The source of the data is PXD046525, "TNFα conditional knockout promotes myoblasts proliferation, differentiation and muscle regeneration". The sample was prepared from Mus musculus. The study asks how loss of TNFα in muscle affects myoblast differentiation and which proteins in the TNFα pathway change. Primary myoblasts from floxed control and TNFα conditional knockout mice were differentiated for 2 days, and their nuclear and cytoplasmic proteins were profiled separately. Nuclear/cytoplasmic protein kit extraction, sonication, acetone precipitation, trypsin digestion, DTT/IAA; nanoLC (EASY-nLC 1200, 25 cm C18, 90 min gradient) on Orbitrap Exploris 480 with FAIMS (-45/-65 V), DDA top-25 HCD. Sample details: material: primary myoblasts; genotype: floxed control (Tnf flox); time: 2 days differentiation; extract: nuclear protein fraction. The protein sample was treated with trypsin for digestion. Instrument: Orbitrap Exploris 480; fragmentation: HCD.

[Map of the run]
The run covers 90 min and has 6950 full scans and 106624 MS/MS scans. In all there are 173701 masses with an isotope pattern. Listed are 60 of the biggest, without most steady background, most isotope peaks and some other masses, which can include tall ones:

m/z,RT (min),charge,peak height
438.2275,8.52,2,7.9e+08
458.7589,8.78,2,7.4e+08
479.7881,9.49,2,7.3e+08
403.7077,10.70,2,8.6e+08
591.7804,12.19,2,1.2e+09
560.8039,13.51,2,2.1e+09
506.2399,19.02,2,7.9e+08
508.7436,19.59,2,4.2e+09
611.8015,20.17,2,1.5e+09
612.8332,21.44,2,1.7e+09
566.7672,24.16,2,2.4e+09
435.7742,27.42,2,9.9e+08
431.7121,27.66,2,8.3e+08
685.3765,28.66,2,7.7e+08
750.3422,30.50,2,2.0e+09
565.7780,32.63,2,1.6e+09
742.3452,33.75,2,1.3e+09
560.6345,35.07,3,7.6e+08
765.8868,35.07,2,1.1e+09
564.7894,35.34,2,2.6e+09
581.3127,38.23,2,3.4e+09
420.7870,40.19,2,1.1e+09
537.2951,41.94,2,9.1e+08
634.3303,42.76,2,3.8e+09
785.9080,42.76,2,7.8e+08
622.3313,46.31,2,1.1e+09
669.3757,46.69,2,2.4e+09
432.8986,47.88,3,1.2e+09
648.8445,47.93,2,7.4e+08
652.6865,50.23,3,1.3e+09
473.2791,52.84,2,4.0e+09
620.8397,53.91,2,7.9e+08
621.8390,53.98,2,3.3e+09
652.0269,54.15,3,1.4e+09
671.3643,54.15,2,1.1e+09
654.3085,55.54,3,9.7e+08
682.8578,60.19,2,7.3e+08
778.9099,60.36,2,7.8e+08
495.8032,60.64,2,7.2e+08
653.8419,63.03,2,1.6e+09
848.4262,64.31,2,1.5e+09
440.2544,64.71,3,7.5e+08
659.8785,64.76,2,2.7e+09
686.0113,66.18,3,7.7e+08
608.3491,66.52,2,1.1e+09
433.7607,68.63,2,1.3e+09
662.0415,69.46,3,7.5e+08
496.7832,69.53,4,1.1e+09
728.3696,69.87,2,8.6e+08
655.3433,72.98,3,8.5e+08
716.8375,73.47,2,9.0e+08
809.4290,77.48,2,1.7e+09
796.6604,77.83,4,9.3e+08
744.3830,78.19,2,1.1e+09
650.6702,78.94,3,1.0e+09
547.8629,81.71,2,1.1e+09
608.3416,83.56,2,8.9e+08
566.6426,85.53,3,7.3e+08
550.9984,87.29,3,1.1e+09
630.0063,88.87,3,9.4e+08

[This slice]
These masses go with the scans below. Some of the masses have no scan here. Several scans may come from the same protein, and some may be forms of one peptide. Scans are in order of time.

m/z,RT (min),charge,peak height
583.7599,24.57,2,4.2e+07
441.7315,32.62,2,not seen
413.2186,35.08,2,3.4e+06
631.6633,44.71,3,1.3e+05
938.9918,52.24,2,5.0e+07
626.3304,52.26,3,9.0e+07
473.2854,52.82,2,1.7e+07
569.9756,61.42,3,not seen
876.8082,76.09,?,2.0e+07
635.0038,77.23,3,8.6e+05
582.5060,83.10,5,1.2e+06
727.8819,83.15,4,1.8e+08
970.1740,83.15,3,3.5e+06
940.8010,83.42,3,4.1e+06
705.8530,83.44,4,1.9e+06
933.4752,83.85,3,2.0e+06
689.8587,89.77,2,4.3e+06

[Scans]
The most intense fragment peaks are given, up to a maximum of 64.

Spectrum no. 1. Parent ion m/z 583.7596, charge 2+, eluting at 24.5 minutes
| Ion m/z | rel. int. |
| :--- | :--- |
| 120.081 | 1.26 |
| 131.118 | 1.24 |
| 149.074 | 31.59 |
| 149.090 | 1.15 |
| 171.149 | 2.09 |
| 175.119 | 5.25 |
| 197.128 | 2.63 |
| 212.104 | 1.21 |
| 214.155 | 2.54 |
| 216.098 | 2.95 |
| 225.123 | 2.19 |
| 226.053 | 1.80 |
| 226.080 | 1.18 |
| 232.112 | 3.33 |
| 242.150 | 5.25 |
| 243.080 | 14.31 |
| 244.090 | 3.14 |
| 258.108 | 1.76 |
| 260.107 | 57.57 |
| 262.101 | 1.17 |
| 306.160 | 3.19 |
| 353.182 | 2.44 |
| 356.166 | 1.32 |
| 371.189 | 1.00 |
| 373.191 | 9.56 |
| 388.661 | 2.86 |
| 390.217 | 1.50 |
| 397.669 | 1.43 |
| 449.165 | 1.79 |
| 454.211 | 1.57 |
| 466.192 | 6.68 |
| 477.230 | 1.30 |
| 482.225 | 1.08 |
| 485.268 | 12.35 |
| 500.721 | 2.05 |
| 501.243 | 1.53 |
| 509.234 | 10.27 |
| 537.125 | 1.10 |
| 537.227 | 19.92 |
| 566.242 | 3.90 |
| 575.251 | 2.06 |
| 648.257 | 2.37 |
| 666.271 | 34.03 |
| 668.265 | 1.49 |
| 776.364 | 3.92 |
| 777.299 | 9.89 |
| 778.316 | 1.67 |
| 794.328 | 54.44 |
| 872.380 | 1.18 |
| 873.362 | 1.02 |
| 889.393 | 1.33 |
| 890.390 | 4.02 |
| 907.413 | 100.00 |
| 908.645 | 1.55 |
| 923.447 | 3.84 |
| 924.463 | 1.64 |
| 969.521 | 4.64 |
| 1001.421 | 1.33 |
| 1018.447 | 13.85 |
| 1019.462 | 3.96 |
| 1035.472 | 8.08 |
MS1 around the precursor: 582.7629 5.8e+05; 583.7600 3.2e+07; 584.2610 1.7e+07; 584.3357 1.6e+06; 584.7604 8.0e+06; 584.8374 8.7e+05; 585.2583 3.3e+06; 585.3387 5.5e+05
Ranking:
  MQLQEAC(+57.02)MR [99%]
Source protein: Tripartite motif-containing protein 72 (Trim72, Q1XH17)
What each peak is: {"907.413": "y7", "260.107": "b2", "794.328": "y6", "666.271": "y5", "537.227": "y4", "243.080": "b2-17", "1018.447": "y8-17", "509.234": "y8-18^2", "777.299": "y6-17", "373.191": "b3", "1035.472": "y8", "466.192": "y3", "242.150": "internal QL", "175.119": "y1", "890.390": "y7-17", "232.112": "a2", "306.160": "y2", "388.661": "y6-18^2", "214.155": "internal QL-28", "648.257": "y5-18", "575.251": "parent-17^2", "449.165": "y3-17", "258.108": "internal QE", "454.211": "y7^2", "397.669": "y6^2", "356.166": "b3-17"}

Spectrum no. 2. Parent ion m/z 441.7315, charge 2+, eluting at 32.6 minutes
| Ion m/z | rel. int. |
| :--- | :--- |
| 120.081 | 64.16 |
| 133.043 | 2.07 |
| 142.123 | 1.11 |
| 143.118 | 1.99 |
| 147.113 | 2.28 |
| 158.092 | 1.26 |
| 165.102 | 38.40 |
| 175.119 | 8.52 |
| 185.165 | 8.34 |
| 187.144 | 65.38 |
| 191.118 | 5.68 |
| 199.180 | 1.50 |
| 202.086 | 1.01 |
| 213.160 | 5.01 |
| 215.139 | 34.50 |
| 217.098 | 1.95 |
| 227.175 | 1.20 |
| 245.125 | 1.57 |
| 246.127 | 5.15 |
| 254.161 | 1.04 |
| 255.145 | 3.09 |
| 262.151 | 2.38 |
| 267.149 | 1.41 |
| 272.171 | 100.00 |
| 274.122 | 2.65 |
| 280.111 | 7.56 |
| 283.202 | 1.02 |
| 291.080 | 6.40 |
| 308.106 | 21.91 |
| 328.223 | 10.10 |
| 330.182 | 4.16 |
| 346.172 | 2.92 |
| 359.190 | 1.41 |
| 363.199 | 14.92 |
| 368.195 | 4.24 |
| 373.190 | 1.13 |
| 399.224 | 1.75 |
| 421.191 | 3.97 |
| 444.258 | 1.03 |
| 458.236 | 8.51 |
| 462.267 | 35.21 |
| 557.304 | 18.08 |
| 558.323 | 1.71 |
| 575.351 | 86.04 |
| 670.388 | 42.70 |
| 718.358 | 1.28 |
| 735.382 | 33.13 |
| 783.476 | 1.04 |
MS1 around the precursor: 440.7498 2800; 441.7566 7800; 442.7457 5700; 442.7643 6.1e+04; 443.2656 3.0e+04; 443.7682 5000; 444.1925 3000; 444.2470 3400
Ranking:
  FC(+57.02)LVTSR [99%]
Source protein: Tripartite motif-containing protein 72 (Trim72, Q1XH17)
What each peak is: {"575.351": "y5", "120.081": "F immonium", "462.267": "y4", "735.382": "y6", "308.106": "b2", "363.199": "y3", "175.119": "y1", "185.165": "internal LV-28", "280.111": "a2", "246.127": "internal C(+57.02)L-28", "213.160": "internal LV", "368.195": "y6^2", "421.191": "b3", "346.172": "y3-17", "274.122": "internal C(+57.02)L", "262.151": "y2", "133.043": "C(cam) immonium", "558.323": "y5-17", "245.125": "y2-17", "359.190": "y6-18^2", "718.358": "y6-17", "158.092": "y1-17", "373.190": "internal C(+57.02)LV", "444.258": "y4-18"}

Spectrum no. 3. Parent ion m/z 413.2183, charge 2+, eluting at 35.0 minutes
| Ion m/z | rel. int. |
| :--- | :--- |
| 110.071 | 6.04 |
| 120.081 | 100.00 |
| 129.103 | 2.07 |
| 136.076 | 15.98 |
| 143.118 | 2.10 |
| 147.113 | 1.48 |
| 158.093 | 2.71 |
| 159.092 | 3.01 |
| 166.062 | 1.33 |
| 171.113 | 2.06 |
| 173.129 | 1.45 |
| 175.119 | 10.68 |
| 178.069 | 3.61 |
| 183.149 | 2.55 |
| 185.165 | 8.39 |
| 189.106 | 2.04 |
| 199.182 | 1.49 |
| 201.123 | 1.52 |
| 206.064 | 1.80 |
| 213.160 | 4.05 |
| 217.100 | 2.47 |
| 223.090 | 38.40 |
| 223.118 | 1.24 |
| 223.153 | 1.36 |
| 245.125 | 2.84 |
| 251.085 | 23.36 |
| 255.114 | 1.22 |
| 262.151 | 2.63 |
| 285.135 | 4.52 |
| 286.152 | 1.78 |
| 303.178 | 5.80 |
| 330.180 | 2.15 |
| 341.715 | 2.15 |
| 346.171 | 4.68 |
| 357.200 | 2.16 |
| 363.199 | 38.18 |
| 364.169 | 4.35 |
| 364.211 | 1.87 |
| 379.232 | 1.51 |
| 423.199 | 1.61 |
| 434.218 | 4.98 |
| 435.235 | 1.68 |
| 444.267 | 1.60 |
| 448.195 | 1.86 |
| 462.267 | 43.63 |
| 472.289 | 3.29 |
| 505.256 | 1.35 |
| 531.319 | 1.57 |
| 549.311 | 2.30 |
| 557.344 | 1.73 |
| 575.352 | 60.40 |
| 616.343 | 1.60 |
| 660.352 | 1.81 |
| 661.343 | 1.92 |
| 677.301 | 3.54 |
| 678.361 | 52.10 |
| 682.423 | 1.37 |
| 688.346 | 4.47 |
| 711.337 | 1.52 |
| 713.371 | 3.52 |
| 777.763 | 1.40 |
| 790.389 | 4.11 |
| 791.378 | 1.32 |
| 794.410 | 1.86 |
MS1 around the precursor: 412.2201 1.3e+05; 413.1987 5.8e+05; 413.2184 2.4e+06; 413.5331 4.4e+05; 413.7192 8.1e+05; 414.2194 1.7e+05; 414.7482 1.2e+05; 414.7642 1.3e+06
Relative to scan 2, the neutral mass is about 57.03 Da lighter. Shared peaks include that scan's y1, y2, y3, y4 and y5. Shifted by that mass: scan 2's b2 to 251.085, b3 to 364.169, y6 to 678.361.
Ranking:
  FCLVTSR [99%]
Source protein: Tripartite motif-containing protein 72 (Trim72, Q1XH17)
What each peak is: {"120.081": "F immonium", "575.352": "y5", "678.361": "y6", "462.267": "y4", "223.090": "a2", "363.199": "y3", "251.085": "b2", "175.119": "y1", "185.165": "internal LV-28", "346.171": "y3-17", "364.169": "b3", "213.160": "internal LV", "245.125": "y2-17", "158.093": "y1-17", "262.151": "y2", "217.100": "internal CL", "189.106": "internal CL-28", "660.352": "y6-18", "557.344": "y5-18", "201.123": "internal VT", "173.129": "internal VT-28"}

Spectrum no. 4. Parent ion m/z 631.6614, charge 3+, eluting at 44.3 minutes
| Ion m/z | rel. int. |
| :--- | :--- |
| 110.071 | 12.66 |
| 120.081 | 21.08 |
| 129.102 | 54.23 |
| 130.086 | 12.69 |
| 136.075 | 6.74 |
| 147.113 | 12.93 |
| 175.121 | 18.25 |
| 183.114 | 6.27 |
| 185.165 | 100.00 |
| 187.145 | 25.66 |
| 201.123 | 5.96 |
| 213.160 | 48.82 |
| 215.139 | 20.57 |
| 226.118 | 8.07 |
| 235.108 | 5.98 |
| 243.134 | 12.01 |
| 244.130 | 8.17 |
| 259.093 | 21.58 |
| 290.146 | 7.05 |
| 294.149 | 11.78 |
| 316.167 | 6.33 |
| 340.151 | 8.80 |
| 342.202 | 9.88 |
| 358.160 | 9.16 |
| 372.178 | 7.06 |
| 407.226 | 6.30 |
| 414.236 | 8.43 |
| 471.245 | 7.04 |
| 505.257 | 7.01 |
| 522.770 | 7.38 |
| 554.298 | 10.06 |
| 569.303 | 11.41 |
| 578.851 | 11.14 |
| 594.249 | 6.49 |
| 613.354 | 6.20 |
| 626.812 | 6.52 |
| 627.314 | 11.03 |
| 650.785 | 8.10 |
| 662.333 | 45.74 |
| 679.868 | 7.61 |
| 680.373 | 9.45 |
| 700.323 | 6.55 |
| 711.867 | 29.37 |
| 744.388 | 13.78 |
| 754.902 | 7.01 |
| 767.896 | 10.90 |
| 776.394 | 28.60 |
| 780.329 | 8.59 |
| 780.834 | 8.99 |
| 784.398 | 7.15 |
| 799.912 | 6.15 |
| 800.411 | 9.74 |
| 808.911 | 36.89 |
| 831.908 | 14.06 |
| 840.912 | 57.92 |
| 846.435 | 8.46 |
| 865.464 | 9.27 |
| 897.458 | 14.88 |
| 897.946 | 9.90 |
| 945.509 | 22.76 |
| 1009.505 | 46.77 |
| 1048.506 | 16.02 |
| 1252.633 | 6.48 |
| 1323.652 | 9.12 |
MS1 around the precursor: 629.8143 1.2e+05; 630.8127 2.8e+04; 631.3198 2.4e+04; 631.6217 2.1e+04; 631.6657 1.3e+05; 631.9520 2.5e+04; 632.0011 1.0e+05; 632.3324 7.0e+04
Ranking:
  VLEEVADKPQTEFLM(+15.99)K [99%]
Source protein: Tripartite motif-containing protein 72 (Trim72, Q1XH17)
What each peak is: {"185.165": "a2", "840.912": "y14^2", "129.102": "y1-18", "213.160": "b2", "1009.505": "y8", "662.333": "y11^2", "808.911": "y14-64^2", "711.867": "y12^2", "776.394": "y13^2", "945.509": "y8-64", "259.093": "internal EE", "120.081": "F immonium", "215.139": "internal LE-28", "897.458": "y15^2", "831.908": "y14-18^2", "744.388": "y13-64^2", "147.113": "y1", "130.086": "y1-17", "243.134": "internal LE", "294.149": "y2", "569.303": "y9^2", "554.298": "y4", "342.202": "b3", "800.411": "b14^2", "680.373": "y12-64^2+i", "358.160": "internal EEV", "1323.652": "y11", "340.151": "internal EEV-18", "414.236": "internal VADK", "244.130": "internal DK", "226.118": "internal PQ", "679.868": "y12-64^2", "784.398": "y6", "372.178": "internal LEE", "471.245": "b4", "505.257": "y8^2", "626.812": "y10^2", "1252.633": "y10", "407.226": "y3"}

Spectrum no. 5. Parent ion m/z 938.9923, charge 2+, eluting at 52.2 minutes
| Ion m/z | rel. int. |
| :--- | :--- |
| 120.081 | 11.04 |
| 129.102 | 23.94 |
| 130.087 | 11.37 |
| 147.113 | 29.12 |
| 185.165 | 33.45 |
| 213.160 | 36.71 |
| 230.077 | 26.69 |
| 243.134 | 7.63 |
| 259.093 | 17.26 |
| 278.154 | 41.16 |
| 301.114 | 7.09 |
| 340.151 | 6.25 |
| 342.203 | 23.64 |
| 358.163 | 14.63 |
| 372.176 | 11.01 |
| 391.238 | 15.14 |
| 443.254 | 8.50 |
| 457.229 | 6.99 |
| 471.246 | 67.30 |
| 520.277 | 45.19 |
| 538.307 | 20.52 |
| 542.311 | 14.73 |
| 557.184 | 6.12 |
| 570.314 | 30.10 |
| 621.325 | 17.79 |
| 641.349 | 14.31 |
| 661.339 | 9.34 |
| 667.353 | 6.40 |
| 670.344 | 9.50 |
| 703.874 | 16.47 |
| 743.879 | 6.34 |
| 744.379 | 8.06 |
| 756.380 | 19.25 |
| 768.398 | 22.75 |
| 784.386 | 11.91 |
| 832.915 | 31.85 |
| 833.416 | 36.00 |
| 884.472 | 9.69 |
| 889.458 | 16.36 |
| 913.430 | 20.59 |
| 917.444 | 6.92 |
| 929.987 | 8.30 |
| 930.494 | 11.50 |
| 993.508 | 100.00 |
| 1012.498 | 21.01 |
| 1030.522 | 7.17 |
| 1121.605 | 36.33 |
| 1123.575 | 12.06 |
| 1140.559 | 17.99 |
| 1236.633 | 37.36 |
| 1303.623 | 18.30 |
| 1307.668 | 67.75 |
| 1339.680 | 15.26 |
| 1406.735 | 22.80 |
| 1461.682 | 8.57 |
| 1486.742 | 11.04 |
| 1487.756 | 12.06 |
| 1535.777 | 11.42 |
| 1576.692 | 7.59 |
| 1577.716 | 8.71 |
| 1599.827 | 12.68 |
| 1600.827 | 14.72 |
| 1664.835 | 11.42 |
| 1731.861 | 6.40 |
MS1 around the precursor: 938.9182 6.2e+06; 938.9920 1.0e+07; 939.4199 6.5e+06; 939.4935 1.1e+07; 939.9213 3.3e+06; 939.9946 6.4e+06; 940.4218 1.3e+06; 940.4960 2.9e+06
Against scan 4, this peptide measures about 15.99 Da lighter. Recurring here: that scan's b2, b3, b4 and y1. Moved by the same mass: that scan's y2 to 278.154, y3 to 391.238, y4 to 538.307, y6 to 768.398, y8 to 993.508.
Ranking:
  VLEEVADKPQTEFLMK [99%]
Source protein: Tripartite motif-containing protein 72 (Trim72, Q1XH17)
What each peak is: {"993.508": "y8", "1307.668": "y11", "471.246": "b4", "278.154": "y2", "1236.633": "y10", "213.160": "b2", "1121.605": "y9", "833.416": "y14^2+i", "185.165": "a2", "832.915": "y14^2", "570.314": "b5", "147.113": "y1", "129.102": "y1-18", "342.203": "b3", "1406.735": "y12", "768.398": "y6", "538.307": "y4", "756.380": "b7", "259.093": "internal EE", "703.874": "y12^2", "889.458": "y15^2", "1339.680": "b12", "391.238": "y3", "1600.827": "b14+i", "358.163": "internal EEV", "641.349": "b6", "1599.827": "b14", "1487.756": "b13+i", "930.494": "parent-18^2+i", "1535.777": "y13", "1664.835": "y14", "130.087": "y1-17", "120.081": "F immonium", "1486.742": "b13", "372.176": "internal LEE", "884.472": "b8", "670.344": "b12^2", "661.339": "b12-18^2", "929.987": "parent-18^2", "744.379": "b13^2+i", "243.134": "internal LE", "667.353": "y5", "743.879": "b13^2", "340.151": "internal EEV-18"}
Apparently also in the isolation window: DNADGTYQVEYTPFEK, charge 2, m/z 938.92; its peaks: b2 230.077, b3 301.114, y4 520.277, y5 621.325, y6 784.386, y7 913.430, y8 1012.498, y9 1140.559, y10 1303.623, y12 1461.682

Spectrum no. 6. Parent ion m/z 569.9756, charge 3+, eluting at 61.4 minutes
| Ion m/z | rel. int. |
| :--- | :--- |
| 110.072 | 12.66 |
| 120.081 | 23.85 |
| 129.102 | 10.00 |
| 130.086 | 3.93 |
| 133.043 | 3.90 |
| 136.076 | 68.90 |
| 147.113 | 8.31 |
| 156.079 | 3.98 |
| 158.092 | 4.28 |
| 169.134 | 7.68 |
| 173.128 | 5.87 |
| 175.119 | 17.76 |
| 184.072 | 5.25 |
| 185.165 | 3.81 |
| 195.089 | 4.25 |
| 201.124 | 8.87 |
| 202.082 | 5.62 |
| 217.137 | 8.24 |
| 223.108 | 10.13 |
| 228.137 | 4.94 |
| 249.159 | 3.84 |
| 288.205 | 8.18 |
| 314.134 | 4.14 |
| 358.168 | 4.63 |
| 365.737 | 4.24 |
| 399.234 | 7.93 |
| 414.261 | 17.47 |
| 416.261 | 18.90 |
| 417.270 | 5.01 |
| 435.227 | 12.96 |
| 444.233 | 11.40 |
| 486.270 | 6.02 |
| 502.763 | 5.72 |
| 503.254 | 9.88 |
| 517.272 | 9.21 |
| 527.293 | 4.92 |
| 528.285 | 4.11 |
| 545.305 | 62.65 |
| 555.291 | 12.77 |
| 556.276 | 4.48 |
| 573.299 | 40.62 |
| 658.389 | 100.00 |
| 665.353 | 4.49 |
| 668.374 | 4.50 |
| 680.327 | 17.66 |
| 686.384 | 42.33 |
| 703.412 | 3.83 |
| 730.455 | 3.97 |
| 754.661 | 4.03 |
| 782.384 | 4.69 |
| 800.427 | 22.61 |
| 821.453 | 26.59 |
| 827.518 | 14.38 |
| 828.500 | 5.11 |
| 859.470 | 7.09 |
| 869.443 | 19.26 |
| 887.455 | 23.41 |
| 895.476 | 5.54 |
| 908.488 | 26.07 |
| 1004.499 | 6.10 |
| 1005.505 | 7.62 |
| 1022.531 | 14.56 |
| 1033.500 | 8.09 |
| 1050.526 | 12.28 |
Ranking:
  RELSSLNSYLEQLR [99%]
Source protein: Tripartite motif-containing protein 72 (Trim72, Q1XH17)
What each peak is: {"658.389": "y5", "136.076": "Y immonium", "545.305": "y4", "686.384": "b6", "573.299": "b5", "821.453": "y6", "908.488": "y7", "887.455": "b8", "800.427": "b7", "869.443": "b8-18", "416.261": "y3", "175.119": "y1", "1022.531": "y8", "435.227": "b8-18^2", "555.291": "b5-18", "1050.526": "b9", "444.233": "b8^2", "503.254": "y8-17^2", "201.124": "internal LS", "288.205": "y2", "1033.500": "b9-17", "399.234": "b3", "1005.505": "y8-17", "859.470": "a8", "486.270": "b4", "173.128": "internal LS-28", "502.763": "y8-18^2", "202.082": "internal NS", "184.072": "internal NS-18", "527.293": "y4-18", "668.374": "b6-18", "556.276": "b5-17", "158.092": "y1-17", "528.285": "y4-17"}

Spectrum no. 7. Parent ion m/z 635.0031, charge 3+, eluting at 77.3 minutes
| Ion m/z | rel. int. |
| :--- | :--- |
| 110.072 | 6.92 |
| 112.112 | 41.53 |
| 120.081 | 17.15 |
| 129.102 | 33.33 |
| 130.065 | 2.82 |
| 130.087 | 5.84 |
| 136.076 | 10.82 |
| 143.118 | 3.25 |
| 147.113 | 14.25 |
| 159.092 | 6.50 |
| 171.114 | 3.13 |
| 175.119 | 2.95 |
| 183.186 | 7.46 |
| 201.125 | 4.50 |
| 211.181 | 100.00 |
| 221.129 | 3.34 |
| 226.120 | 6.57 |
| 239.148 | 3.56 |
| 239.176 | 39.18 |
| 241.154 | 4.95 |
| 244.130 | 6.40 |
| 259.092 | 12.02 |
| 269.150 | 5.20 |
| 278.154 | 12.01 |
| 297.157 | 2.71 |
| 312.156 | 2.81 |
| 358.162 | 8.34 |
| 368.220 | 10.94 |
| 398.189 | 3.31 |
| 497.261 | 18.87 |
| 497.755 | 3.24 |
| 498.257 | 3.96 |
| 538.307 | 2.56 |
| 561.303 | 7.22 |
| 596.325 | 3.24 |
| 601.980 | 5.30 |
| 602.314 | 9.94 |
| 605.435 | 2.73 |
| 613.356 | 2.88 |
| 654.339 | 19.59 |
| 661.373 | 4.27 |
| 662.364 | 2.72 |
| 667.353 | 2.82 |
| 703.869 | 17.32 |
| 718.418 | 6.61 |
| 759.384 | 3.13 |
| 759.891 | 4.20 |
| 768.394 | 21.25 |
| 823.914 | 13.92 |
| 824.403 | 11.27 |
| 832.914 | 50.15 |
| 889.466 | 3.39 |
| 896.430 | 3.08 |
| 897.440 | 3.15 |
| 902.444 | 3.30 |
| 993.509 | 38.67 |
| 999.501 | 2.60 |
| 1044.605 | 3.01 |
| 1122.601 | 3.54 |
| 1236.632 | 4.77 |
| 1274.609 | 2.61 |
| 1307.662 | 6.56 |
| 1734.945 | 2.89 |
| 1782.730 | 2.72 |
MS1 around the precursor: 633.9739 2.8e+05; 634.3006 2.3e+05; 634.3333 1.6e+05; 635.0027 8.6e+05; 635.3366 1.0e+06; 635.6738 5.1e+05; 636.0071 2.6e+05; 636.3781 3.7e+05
Relative to scan 5, this peptide measures about 26.02 Da heavier. Shared peaks include scan 5's y2, y4, y6, y8, y11, y12^2, y14^2 and y15^2. Moved by the same mass: scan 5's b2 to 239.176, b3 to 368.220, b4 to 497.261, b5 to 596.325.
Ranking:
  (+26.02)-VLEEVADKPQTEFLMK [85%]
Source protein: Tripartite motif-containing protein 72 (Trim72, Q1XH17)
What each peak is: {"211.181": "a2", "832.914": "y14^2", "239.176": "b2", "993.509": "y8", "129.102": "y1-18", "768.394": "y6", "654.339": "y11^2", "497.261": "b4", "703.869": "y12^2", "120.081": "F immonium", "147.113": "y1", "823.914": "y14-18^2", "259.092": "internal EE", "278.154": "y2", "824.403": "y14-17^2", "368.220": "b3", "358.162": "internal EEV", "561.303": "y9^2", "226.120": "internal PQ", "1307.662": "y11", "244.130": "internal DK", "130.087": "y1-17", "1236.632": "b11", "759.891": "y13-17^2", "889.466": "y15^2", "143.118": "internal VA-28", "596.325": "b5", "171.114": "internal VA", "759.384": "y13-18^2", "538.307": "y4"}

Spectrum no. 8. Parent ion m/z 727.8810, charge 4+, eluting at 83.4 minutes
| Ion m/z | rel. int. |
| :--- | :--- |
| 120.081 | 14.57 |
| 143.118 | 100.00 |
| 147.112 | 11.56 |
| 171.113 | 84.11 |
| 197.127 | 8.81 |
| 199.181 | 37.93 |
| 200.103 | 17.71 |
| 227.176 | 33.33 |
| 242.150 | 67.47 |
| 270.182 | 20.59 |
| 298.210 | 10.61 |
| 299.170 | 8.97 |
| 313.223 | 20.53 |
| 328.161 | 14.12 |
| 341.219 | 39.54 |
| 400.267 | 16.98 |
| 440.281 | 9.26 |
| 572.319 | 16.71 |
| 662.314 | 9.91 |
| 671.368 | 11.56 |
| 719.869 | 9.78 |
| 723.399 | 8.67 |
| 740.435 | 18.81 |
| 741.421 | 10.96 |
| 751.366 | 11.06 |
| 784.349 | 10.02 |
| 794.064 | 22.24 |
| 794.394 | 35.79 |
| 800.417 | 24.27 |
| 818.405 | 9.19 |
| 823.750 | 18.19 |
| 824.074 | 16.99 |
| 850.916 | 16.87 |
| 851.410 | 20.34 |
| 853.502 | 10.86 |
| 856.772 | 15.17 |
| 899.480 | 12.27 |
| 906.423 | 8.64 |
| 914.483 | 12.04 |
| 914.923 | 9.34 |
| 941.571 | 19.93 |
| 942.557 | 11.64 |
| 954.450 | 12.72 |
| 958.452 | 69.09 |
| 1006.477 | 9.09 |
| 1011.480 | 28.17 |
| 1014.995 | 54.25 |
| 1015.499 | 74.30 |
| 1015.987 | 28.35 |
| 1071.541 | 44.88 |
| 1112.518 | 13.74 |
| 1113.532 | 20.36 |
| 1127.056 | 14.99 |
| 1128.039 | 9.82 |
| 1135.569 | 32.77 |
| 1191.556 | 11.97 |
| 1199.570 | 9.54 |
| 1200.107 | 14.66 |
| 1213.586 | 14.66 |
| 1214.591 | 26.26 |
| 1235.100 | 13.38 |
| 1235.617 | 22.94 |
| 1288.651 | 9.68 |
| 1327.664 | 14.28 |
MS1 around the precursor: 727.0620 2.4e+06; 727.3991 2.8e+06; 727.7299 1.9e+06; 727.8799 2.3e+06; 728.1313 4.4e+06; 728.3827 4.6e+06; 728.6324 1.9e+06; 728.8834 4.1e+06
Ranking:
  AVAVVAQQLLSQGEHYWEVEVGDKPR [99%]
Source protein: Tripartite motif-containing protein 72 (Trim72, Q1XH17)
What each peak is: {"143.118": "a2", "171.113": "b2", "1015.499": "y17^2+i", "958.452": "y16^2", "242.150": "b3", "1014.995": "y17^2", "1071.541": "y18^2", "341.219": "b4", "199.181": "internal LL-28", "227.176": "internal LL", "1135.569": "y19^2", "800.417": "y7", "270.182": "internal VAV", "313.223": "a4", "851.410": "y14^2+i", "823.750": "y21^3", "200.103": "internal AQ", "400.267": "y3", "850.916": "y14^2", "572.319": "y5", "856.772": "y22^3", "1127.056": "y19-17^2", "328.161": "internal AQQ", "1235.100": "y21^2", "899.480": "y8", "1199.570": "y20^2", "914.923": "y15^2", "440.281": "b5", "1006.477": "y17-17^2", "299.170": "internal VAQ", "906.423": "y15-17^2"}

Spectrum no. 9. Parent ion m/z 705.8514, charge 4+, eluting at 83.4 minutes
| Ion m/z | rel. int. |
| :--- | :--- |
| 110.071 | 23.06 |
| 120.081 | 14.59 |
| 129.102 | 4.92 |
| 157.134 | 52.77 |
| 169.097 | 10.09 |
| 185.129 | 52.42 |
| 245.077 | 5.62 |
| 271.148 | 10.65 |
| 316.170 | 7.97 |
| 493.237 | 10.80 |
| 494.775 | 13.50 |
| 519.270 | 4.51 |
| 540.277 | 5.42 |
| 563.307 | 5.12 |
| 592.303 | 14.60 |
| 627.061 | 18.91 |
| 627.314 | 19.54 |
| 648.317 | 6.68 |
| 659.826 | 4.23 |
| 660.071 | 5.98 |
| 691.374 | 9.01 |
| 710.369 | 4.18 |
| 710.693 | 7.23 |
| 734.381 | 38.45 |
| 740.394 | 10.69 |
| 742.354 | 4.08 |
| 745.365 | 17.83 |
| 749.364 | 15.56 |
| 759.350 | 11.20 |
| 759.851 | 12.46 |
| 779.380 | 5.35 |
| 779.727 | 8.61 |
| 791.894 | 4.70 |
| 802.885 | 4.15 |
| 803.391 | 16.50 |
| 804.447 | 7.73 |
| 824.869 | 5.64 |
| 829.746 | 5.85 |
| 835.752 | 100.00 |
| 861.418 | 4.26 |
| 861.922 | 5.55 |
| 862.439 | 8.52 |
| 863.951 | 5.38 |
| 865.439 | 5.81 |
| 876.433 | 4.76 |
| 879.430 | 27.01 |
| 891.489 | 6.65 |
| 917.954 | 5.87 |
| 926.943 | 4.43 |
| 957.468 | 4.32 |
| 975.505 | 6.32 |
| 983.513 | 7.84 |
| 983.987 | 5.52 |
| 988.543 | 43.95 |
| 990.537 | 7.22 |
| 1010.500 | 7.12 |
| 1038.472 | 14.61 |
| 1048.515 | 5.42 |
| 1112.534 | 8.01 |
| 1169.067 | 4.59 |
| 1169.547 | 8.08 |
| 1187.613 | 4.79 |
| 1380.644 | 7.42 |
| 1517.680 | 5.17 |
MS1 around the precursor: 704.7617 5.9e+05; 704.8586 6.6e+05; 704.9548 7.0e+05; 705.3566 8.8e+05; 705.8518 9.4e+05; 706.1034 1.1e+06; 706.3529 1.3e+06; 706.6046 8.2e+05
Ranking:
  ALMPALEELTFDPSSAHPSLVVSSSGR with a sodium ion in place of a proton (+21.982 Da); the site is not settled [90%]
Source protein: Tripartite motif-containing protein 72 (Trim72, Q1XH17)
What each peak is: {"835.752": "y24^3", "157.134": "a2", "185.129": "b2", "988.543": "y10", "734.381": "y15^2", "879.430": "y25^3", "110.071": "H immonium", "627.314": "y24^4+i", "627.061": "y24^4", "803.391": "y23^3", "592.303": "y6", "120.081": "F immonium", "494.775": "y10^2", "493.237": "y5", "169.097": "internal PA", "691.374": "y7", "779.727": "y22^3", "1112.534": "y21^2", "316.170": "b3", "804.447": "y8", "891.489": "y9", "660.071": "y25^4+i", "917.954": "y18-18^2", "563.307": "y11^2", "876.433": "y17^2", "1169.067": "y22^2", "926.943": "y18^2", "659.826": "y25^4", "802.885": "y16^2"}

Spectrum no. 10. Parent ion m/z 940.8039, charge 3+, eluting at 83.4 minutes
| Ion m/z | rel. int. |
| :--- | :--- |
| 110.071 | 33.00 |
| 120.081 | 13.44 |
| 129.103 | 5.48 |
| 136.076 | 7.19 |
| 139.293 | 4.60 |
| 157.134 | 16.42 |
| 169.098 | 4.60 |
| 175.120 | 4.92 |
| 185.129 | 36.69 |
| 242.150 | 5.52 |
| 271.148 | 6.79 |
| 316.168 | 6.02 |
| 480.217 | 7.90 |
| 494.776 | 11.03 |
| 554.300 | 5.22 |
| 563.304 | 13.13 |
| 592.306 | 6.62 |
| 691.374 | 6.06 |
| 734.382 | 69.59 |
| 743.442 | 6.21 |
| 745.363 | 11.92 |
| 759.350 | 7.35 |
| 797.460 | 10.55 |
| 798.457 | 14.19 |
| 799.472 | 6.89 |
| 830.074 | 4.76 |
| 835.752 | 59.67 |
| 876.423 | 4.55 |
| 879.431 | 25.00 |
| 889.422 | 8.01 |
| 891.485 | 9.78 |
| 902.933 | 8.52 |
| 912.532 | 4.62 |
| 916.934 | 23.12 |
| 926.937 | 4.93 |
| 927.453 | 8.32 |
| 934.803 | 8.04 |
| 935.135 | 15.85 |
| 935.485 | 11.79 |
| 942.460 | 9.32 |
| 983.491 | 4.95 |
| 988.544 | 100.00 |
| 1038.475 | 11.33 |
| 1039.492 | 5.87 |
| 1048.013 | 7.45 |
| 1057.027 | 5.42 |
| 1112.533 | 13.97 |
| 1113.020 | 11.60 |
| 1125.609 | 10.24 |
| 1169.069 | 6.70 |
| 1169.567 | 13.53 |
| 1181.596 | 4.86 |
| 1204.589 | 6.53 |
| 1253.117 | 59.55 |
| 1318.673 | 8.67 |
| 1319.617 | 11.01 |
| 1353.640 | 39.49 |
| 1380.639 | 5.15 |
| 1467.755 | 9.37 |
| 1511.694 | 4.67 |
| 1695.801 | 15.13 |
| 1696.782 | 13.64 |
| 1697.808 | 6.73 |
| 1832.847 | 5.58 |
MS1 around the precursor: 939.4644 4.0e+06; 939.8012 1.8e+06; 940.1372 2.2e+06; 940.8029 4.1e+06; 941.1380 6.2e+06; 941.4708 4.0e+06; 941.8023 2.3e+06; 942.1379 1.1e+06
The same neutral mass as scan 9, at another charge and at about the same time. Recurring here: that scan's y11^2, y15^2, y17^2, y18^2, y21^2, y22^2, y24^3 and y25^3.
Ranking:
  ALMPALEELTFDPSSAHPSLVVSSSGR with a sodium ion in place of a proton (+21.982 Da) (unlocalised) [90%]
Source protein: Tripartite motif-containing protein 72 (Trim72, Q1XH17)
What each peak is: {"988.544": "y10", "734.382": "y15^2", "835.752": "y24^3", "1253.117": "y24^2", "1353.640": "b12", "185.129": "b2", "110.071": "H immonium", "879.431": "y25^3", "916.934": "b17^2", "157.134": "a2", "935.135": "parent-17^3", "1695.801": "b16", "1112.533": "y21^2", "1169.567": "y22^2+i", "120.081": "F immonium", "563.304": "y11^2", "494.776": "y10^2", "1125.609": "y11", "891.485": "y9", "1467.755": "y15", "934.803": "parent-18^3", "480.217": "internal PSSAH", "1048.013": "y20^2", "1169.069": "y22^2", "592.306": "y6", "1204.589": "y23^2", "691.374": "y7", "316.168": "b3", "1039.492": "y20-17^2", "1832.847": "b17", "554.300": "y11-18^2", "983.491": "y19^2", "926.937": "y18^2", "175.120": "y1", "169.098": "internal PA", "876.423": "y17^2"}

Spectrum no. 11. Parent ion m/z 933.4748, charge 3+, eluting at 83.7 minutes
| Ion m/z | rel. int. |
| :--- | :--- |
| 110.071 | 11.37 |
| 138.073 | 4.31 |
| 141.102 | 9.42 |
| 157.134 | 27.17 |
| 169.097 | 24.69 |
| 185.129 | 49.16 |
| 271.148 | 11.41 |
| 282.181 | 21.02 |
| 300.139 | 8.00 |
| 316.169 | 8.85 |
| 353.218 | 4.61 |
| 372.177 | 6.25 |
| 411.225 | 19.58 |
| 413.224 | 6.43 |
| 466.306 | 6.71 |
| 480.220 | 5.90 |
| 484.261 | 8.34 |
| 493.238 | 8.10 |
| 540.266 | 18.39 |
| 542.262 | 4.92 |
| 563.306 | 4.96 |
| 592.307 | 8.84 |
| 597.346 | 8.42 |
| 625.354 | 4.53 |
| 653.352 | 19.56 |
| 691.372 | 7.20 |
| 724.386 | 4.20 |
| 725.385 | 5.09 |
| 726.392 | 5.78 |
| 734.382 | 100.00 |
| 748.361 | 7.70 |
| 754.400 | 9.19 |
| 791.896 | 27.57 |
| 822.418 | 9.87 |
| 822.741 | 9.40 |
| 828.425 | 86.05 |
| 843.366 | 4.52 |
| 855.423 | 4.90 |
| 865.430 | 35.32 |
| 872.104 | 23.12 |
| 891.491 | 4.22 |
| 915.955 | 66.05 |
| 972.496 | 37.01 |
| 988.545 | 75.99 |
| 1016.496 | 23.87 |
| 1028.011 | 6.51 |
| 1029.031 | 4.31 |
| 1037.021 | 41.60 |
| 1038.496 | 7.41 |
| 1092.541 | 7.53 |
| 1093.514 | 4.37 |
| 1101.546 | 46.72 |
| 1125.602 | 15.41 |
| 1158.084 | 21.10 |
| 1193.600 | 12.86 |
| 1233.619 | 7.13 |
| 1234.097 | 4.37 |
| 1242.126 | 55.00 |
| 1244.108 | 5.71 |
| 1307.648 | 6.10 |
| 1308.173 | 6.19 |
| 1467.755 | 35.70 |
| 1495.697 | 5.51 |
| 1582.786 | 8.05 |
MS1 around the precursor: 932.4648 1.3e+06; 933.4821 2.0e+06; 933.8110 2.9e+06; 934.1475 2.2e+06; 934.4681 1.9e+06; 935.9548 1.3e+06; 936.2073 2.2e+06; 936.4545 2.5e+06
Against scan 9, the neutral mass is about 21.97 Da lighter. Shared peaks include scan 9's b3, y5, y6, y7, y9, y10, y11^2 and y15^2. Shifted by that mass, divided by the ion's charge: that scan's y16^2 to 791.896, y17^2 to 865.430, y18^2 to 915.955, y21^2 to 1101.546, y22^2 to 1158.084.
Ranking:
  ALMPALEELTFDPSSAHPSLVVSSSGR [99%]
Source protein: Tripartite motif-containing protein 72 (Trim72, Q1XH17)
What each peak is: {"734.382": "y15^2", "828.425": "y24^3", "988.545": "y10", "915.955": "y18^2", "1242.126": "y24^2", "185.129": "b2", "1101.546": "y21^2", "1037.021": "y20^2", "972.496": "y19^2", "1467.755": "y15", "865.430": "y17^2", "791.896": "y16^2", "157.134": "a2", "169.097": "internal PA", "872.104": "y25^3", "1158.084": "y22^2", "282.181": "internal PAL", "411.225": "internal PALE", "653.352": "internal PALEEL", "540.266": "internal PALEE", "1125.602": "y11", "1193.600": "y23^2", "110.071": "H immonium", "141.102": "internal PA-28", "316.169": "b3", "592.307": "y6", "597.346": "b6", "484.261": "b5", "493.238": "y5", "1582.786": "y16", "300.139": "internal MPA", "1092.541": "y21-18^2", "691.372": "y7", "1233.619": "y24-17^2", "1028.011": "y20-18^2", "413.224": "b4", "372.177": "internal LEE", "1307.648": "y25^2", "480.220": "internal PSSAH", "726.392": "b7", "725.385": "y15-18^2", "563.306": "y11^2", "855.423": "b8", "891.491": "y9"}

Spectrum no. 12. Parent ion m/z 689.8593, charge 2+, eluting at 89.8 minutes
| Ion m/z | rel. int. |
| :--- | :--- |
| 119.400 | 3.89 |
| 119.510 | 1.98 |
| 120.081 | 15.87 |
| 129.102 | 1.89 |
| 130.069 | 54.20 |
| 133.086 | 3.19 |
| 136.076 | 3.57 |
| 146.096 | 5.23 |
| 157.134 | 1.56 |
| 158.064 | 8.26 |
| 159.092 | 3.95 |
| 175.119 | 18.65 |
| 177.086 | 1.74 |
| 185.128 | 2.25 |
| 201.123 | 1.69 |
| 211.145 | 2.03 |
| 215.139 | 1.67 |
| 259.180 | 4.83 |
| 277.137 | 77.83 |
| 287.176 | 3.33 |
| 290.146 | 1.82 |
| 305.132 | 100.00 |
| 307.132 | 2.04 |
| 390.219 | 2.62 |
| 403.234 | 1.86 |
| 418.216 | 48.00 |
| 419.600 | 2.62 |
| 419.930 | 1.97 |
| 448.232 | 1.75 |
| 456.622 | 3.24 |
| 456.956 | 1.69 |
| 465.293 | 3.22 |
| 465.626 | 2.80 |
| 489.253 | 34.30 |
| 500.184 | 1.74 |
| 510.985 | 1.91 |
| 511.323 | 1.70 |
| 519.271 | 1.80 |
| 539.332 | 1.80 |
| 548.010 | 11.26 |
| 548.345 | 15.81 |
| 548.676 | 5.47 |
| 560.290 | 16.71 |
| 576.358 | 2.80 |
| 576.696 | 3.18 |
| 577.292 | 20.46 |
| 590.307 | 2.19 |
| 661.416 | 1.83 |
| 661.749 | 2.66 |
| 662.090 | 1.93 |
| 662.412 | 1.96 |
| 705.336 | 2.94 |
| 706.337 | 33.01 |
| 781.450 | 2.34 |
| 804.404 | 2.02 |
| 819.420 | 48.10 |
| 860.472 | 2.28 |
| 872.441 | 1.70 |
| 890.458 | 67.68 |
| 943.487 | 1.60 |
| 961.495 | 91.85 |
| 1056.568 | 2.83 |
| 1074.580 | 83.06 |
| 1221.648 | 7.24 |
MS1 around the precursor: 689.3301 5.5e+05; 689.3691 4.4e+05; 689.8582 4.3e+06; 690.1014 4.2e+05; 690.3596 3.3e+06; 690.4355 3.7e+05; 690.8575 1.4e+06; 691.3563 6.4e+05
Ranking:
  (+26.02)-MFLAALESSLDR [85%]
Source protein: Tripartite motif-containing protein 72 (Trim72, Q1XH17)
What each peak is: {"305.132": "b2", "961.495": "y9", "1074.580": "y10", "277.137": "a2", "890.458": "y8", "130.069": "a1", "819.420": "y7", "418.216": "b3", "489.253": "b4", "706.337": "y6", "577.292": "y5", "175.119": "y1", "560.290": "b5", "120.081": "F immonium", "158.064": "b1", "1221.648": "y11", "1056.568": "y10-18", "390.219": "a3", "185.128": "internal LA", "403.234": "y3", "290.146": "y2", "872.441": "y8-18", "201.123": "internal SL", "943.487": "y9-18", "157.134": "internal LA-28"}

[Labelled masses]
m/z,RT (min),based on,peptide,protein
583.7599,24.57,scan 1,MQLQEAC(+57.02)MR,Trim72
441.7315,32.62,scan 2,FC(+57.02)LVTSR,Trim72
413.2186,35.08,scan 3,FCLVTSR,Trim72
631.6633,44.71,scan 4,VLEEVADKPQTEFLM(+15.99)K,Trim72
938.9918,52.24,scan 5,VLEEVADKPQTEFLMK,Trim72
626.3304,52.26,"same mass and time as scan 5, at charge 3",VLEEVADKPQTEFLMK,Trim72
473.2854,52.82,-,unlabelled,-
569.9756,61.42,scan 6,RELSSLNSYLEQLR,Trim72
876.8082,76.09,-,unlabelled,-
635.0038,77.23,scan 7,(+26.02)-VLEEVADKPQTEFLMK,Trim72
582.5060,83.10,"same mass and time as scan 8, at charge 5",AVAVVAQQLLSQGEHYWEVEVGDKPR,Trim72
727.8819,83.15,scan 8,AVAVVAQQLLSQGEHYWEVEVGDKPR,Trim72
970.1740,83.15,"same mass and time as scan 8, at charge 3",AVAVVAQQLLSQGEHYWEVEVGDKPR,Trim72
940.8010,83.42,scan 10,ALMPALEELTFDPSSAHPSLVVSSSGR with a sodium ion in place of a proton (+21.982 Da); the site is not settled,Trim72
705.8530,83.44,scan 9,ALMPALEELTFDPSSAHPSLVVSSSGR + a sodium ion in place of a proton (+21.982 Da) (site open),Trim72
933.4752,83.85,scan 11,ALMPALEELTFDPSSAHPSLVVSSSGR,Trim72
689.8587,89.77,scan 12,(+26.02)-MFLAALESSLDR,Trim72

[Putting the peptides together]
- Scans 1, 2, 3, 4, 5, 6, 7, 8, 9, 10, 11 and 12: 7 peptides of Tripartite motif-containing protein 72 (Trim72, Q1XH17). These scans cover residues 138-146, 181-192, 207-220, 225-247, 283-309 and 331-356 of its 477 residues.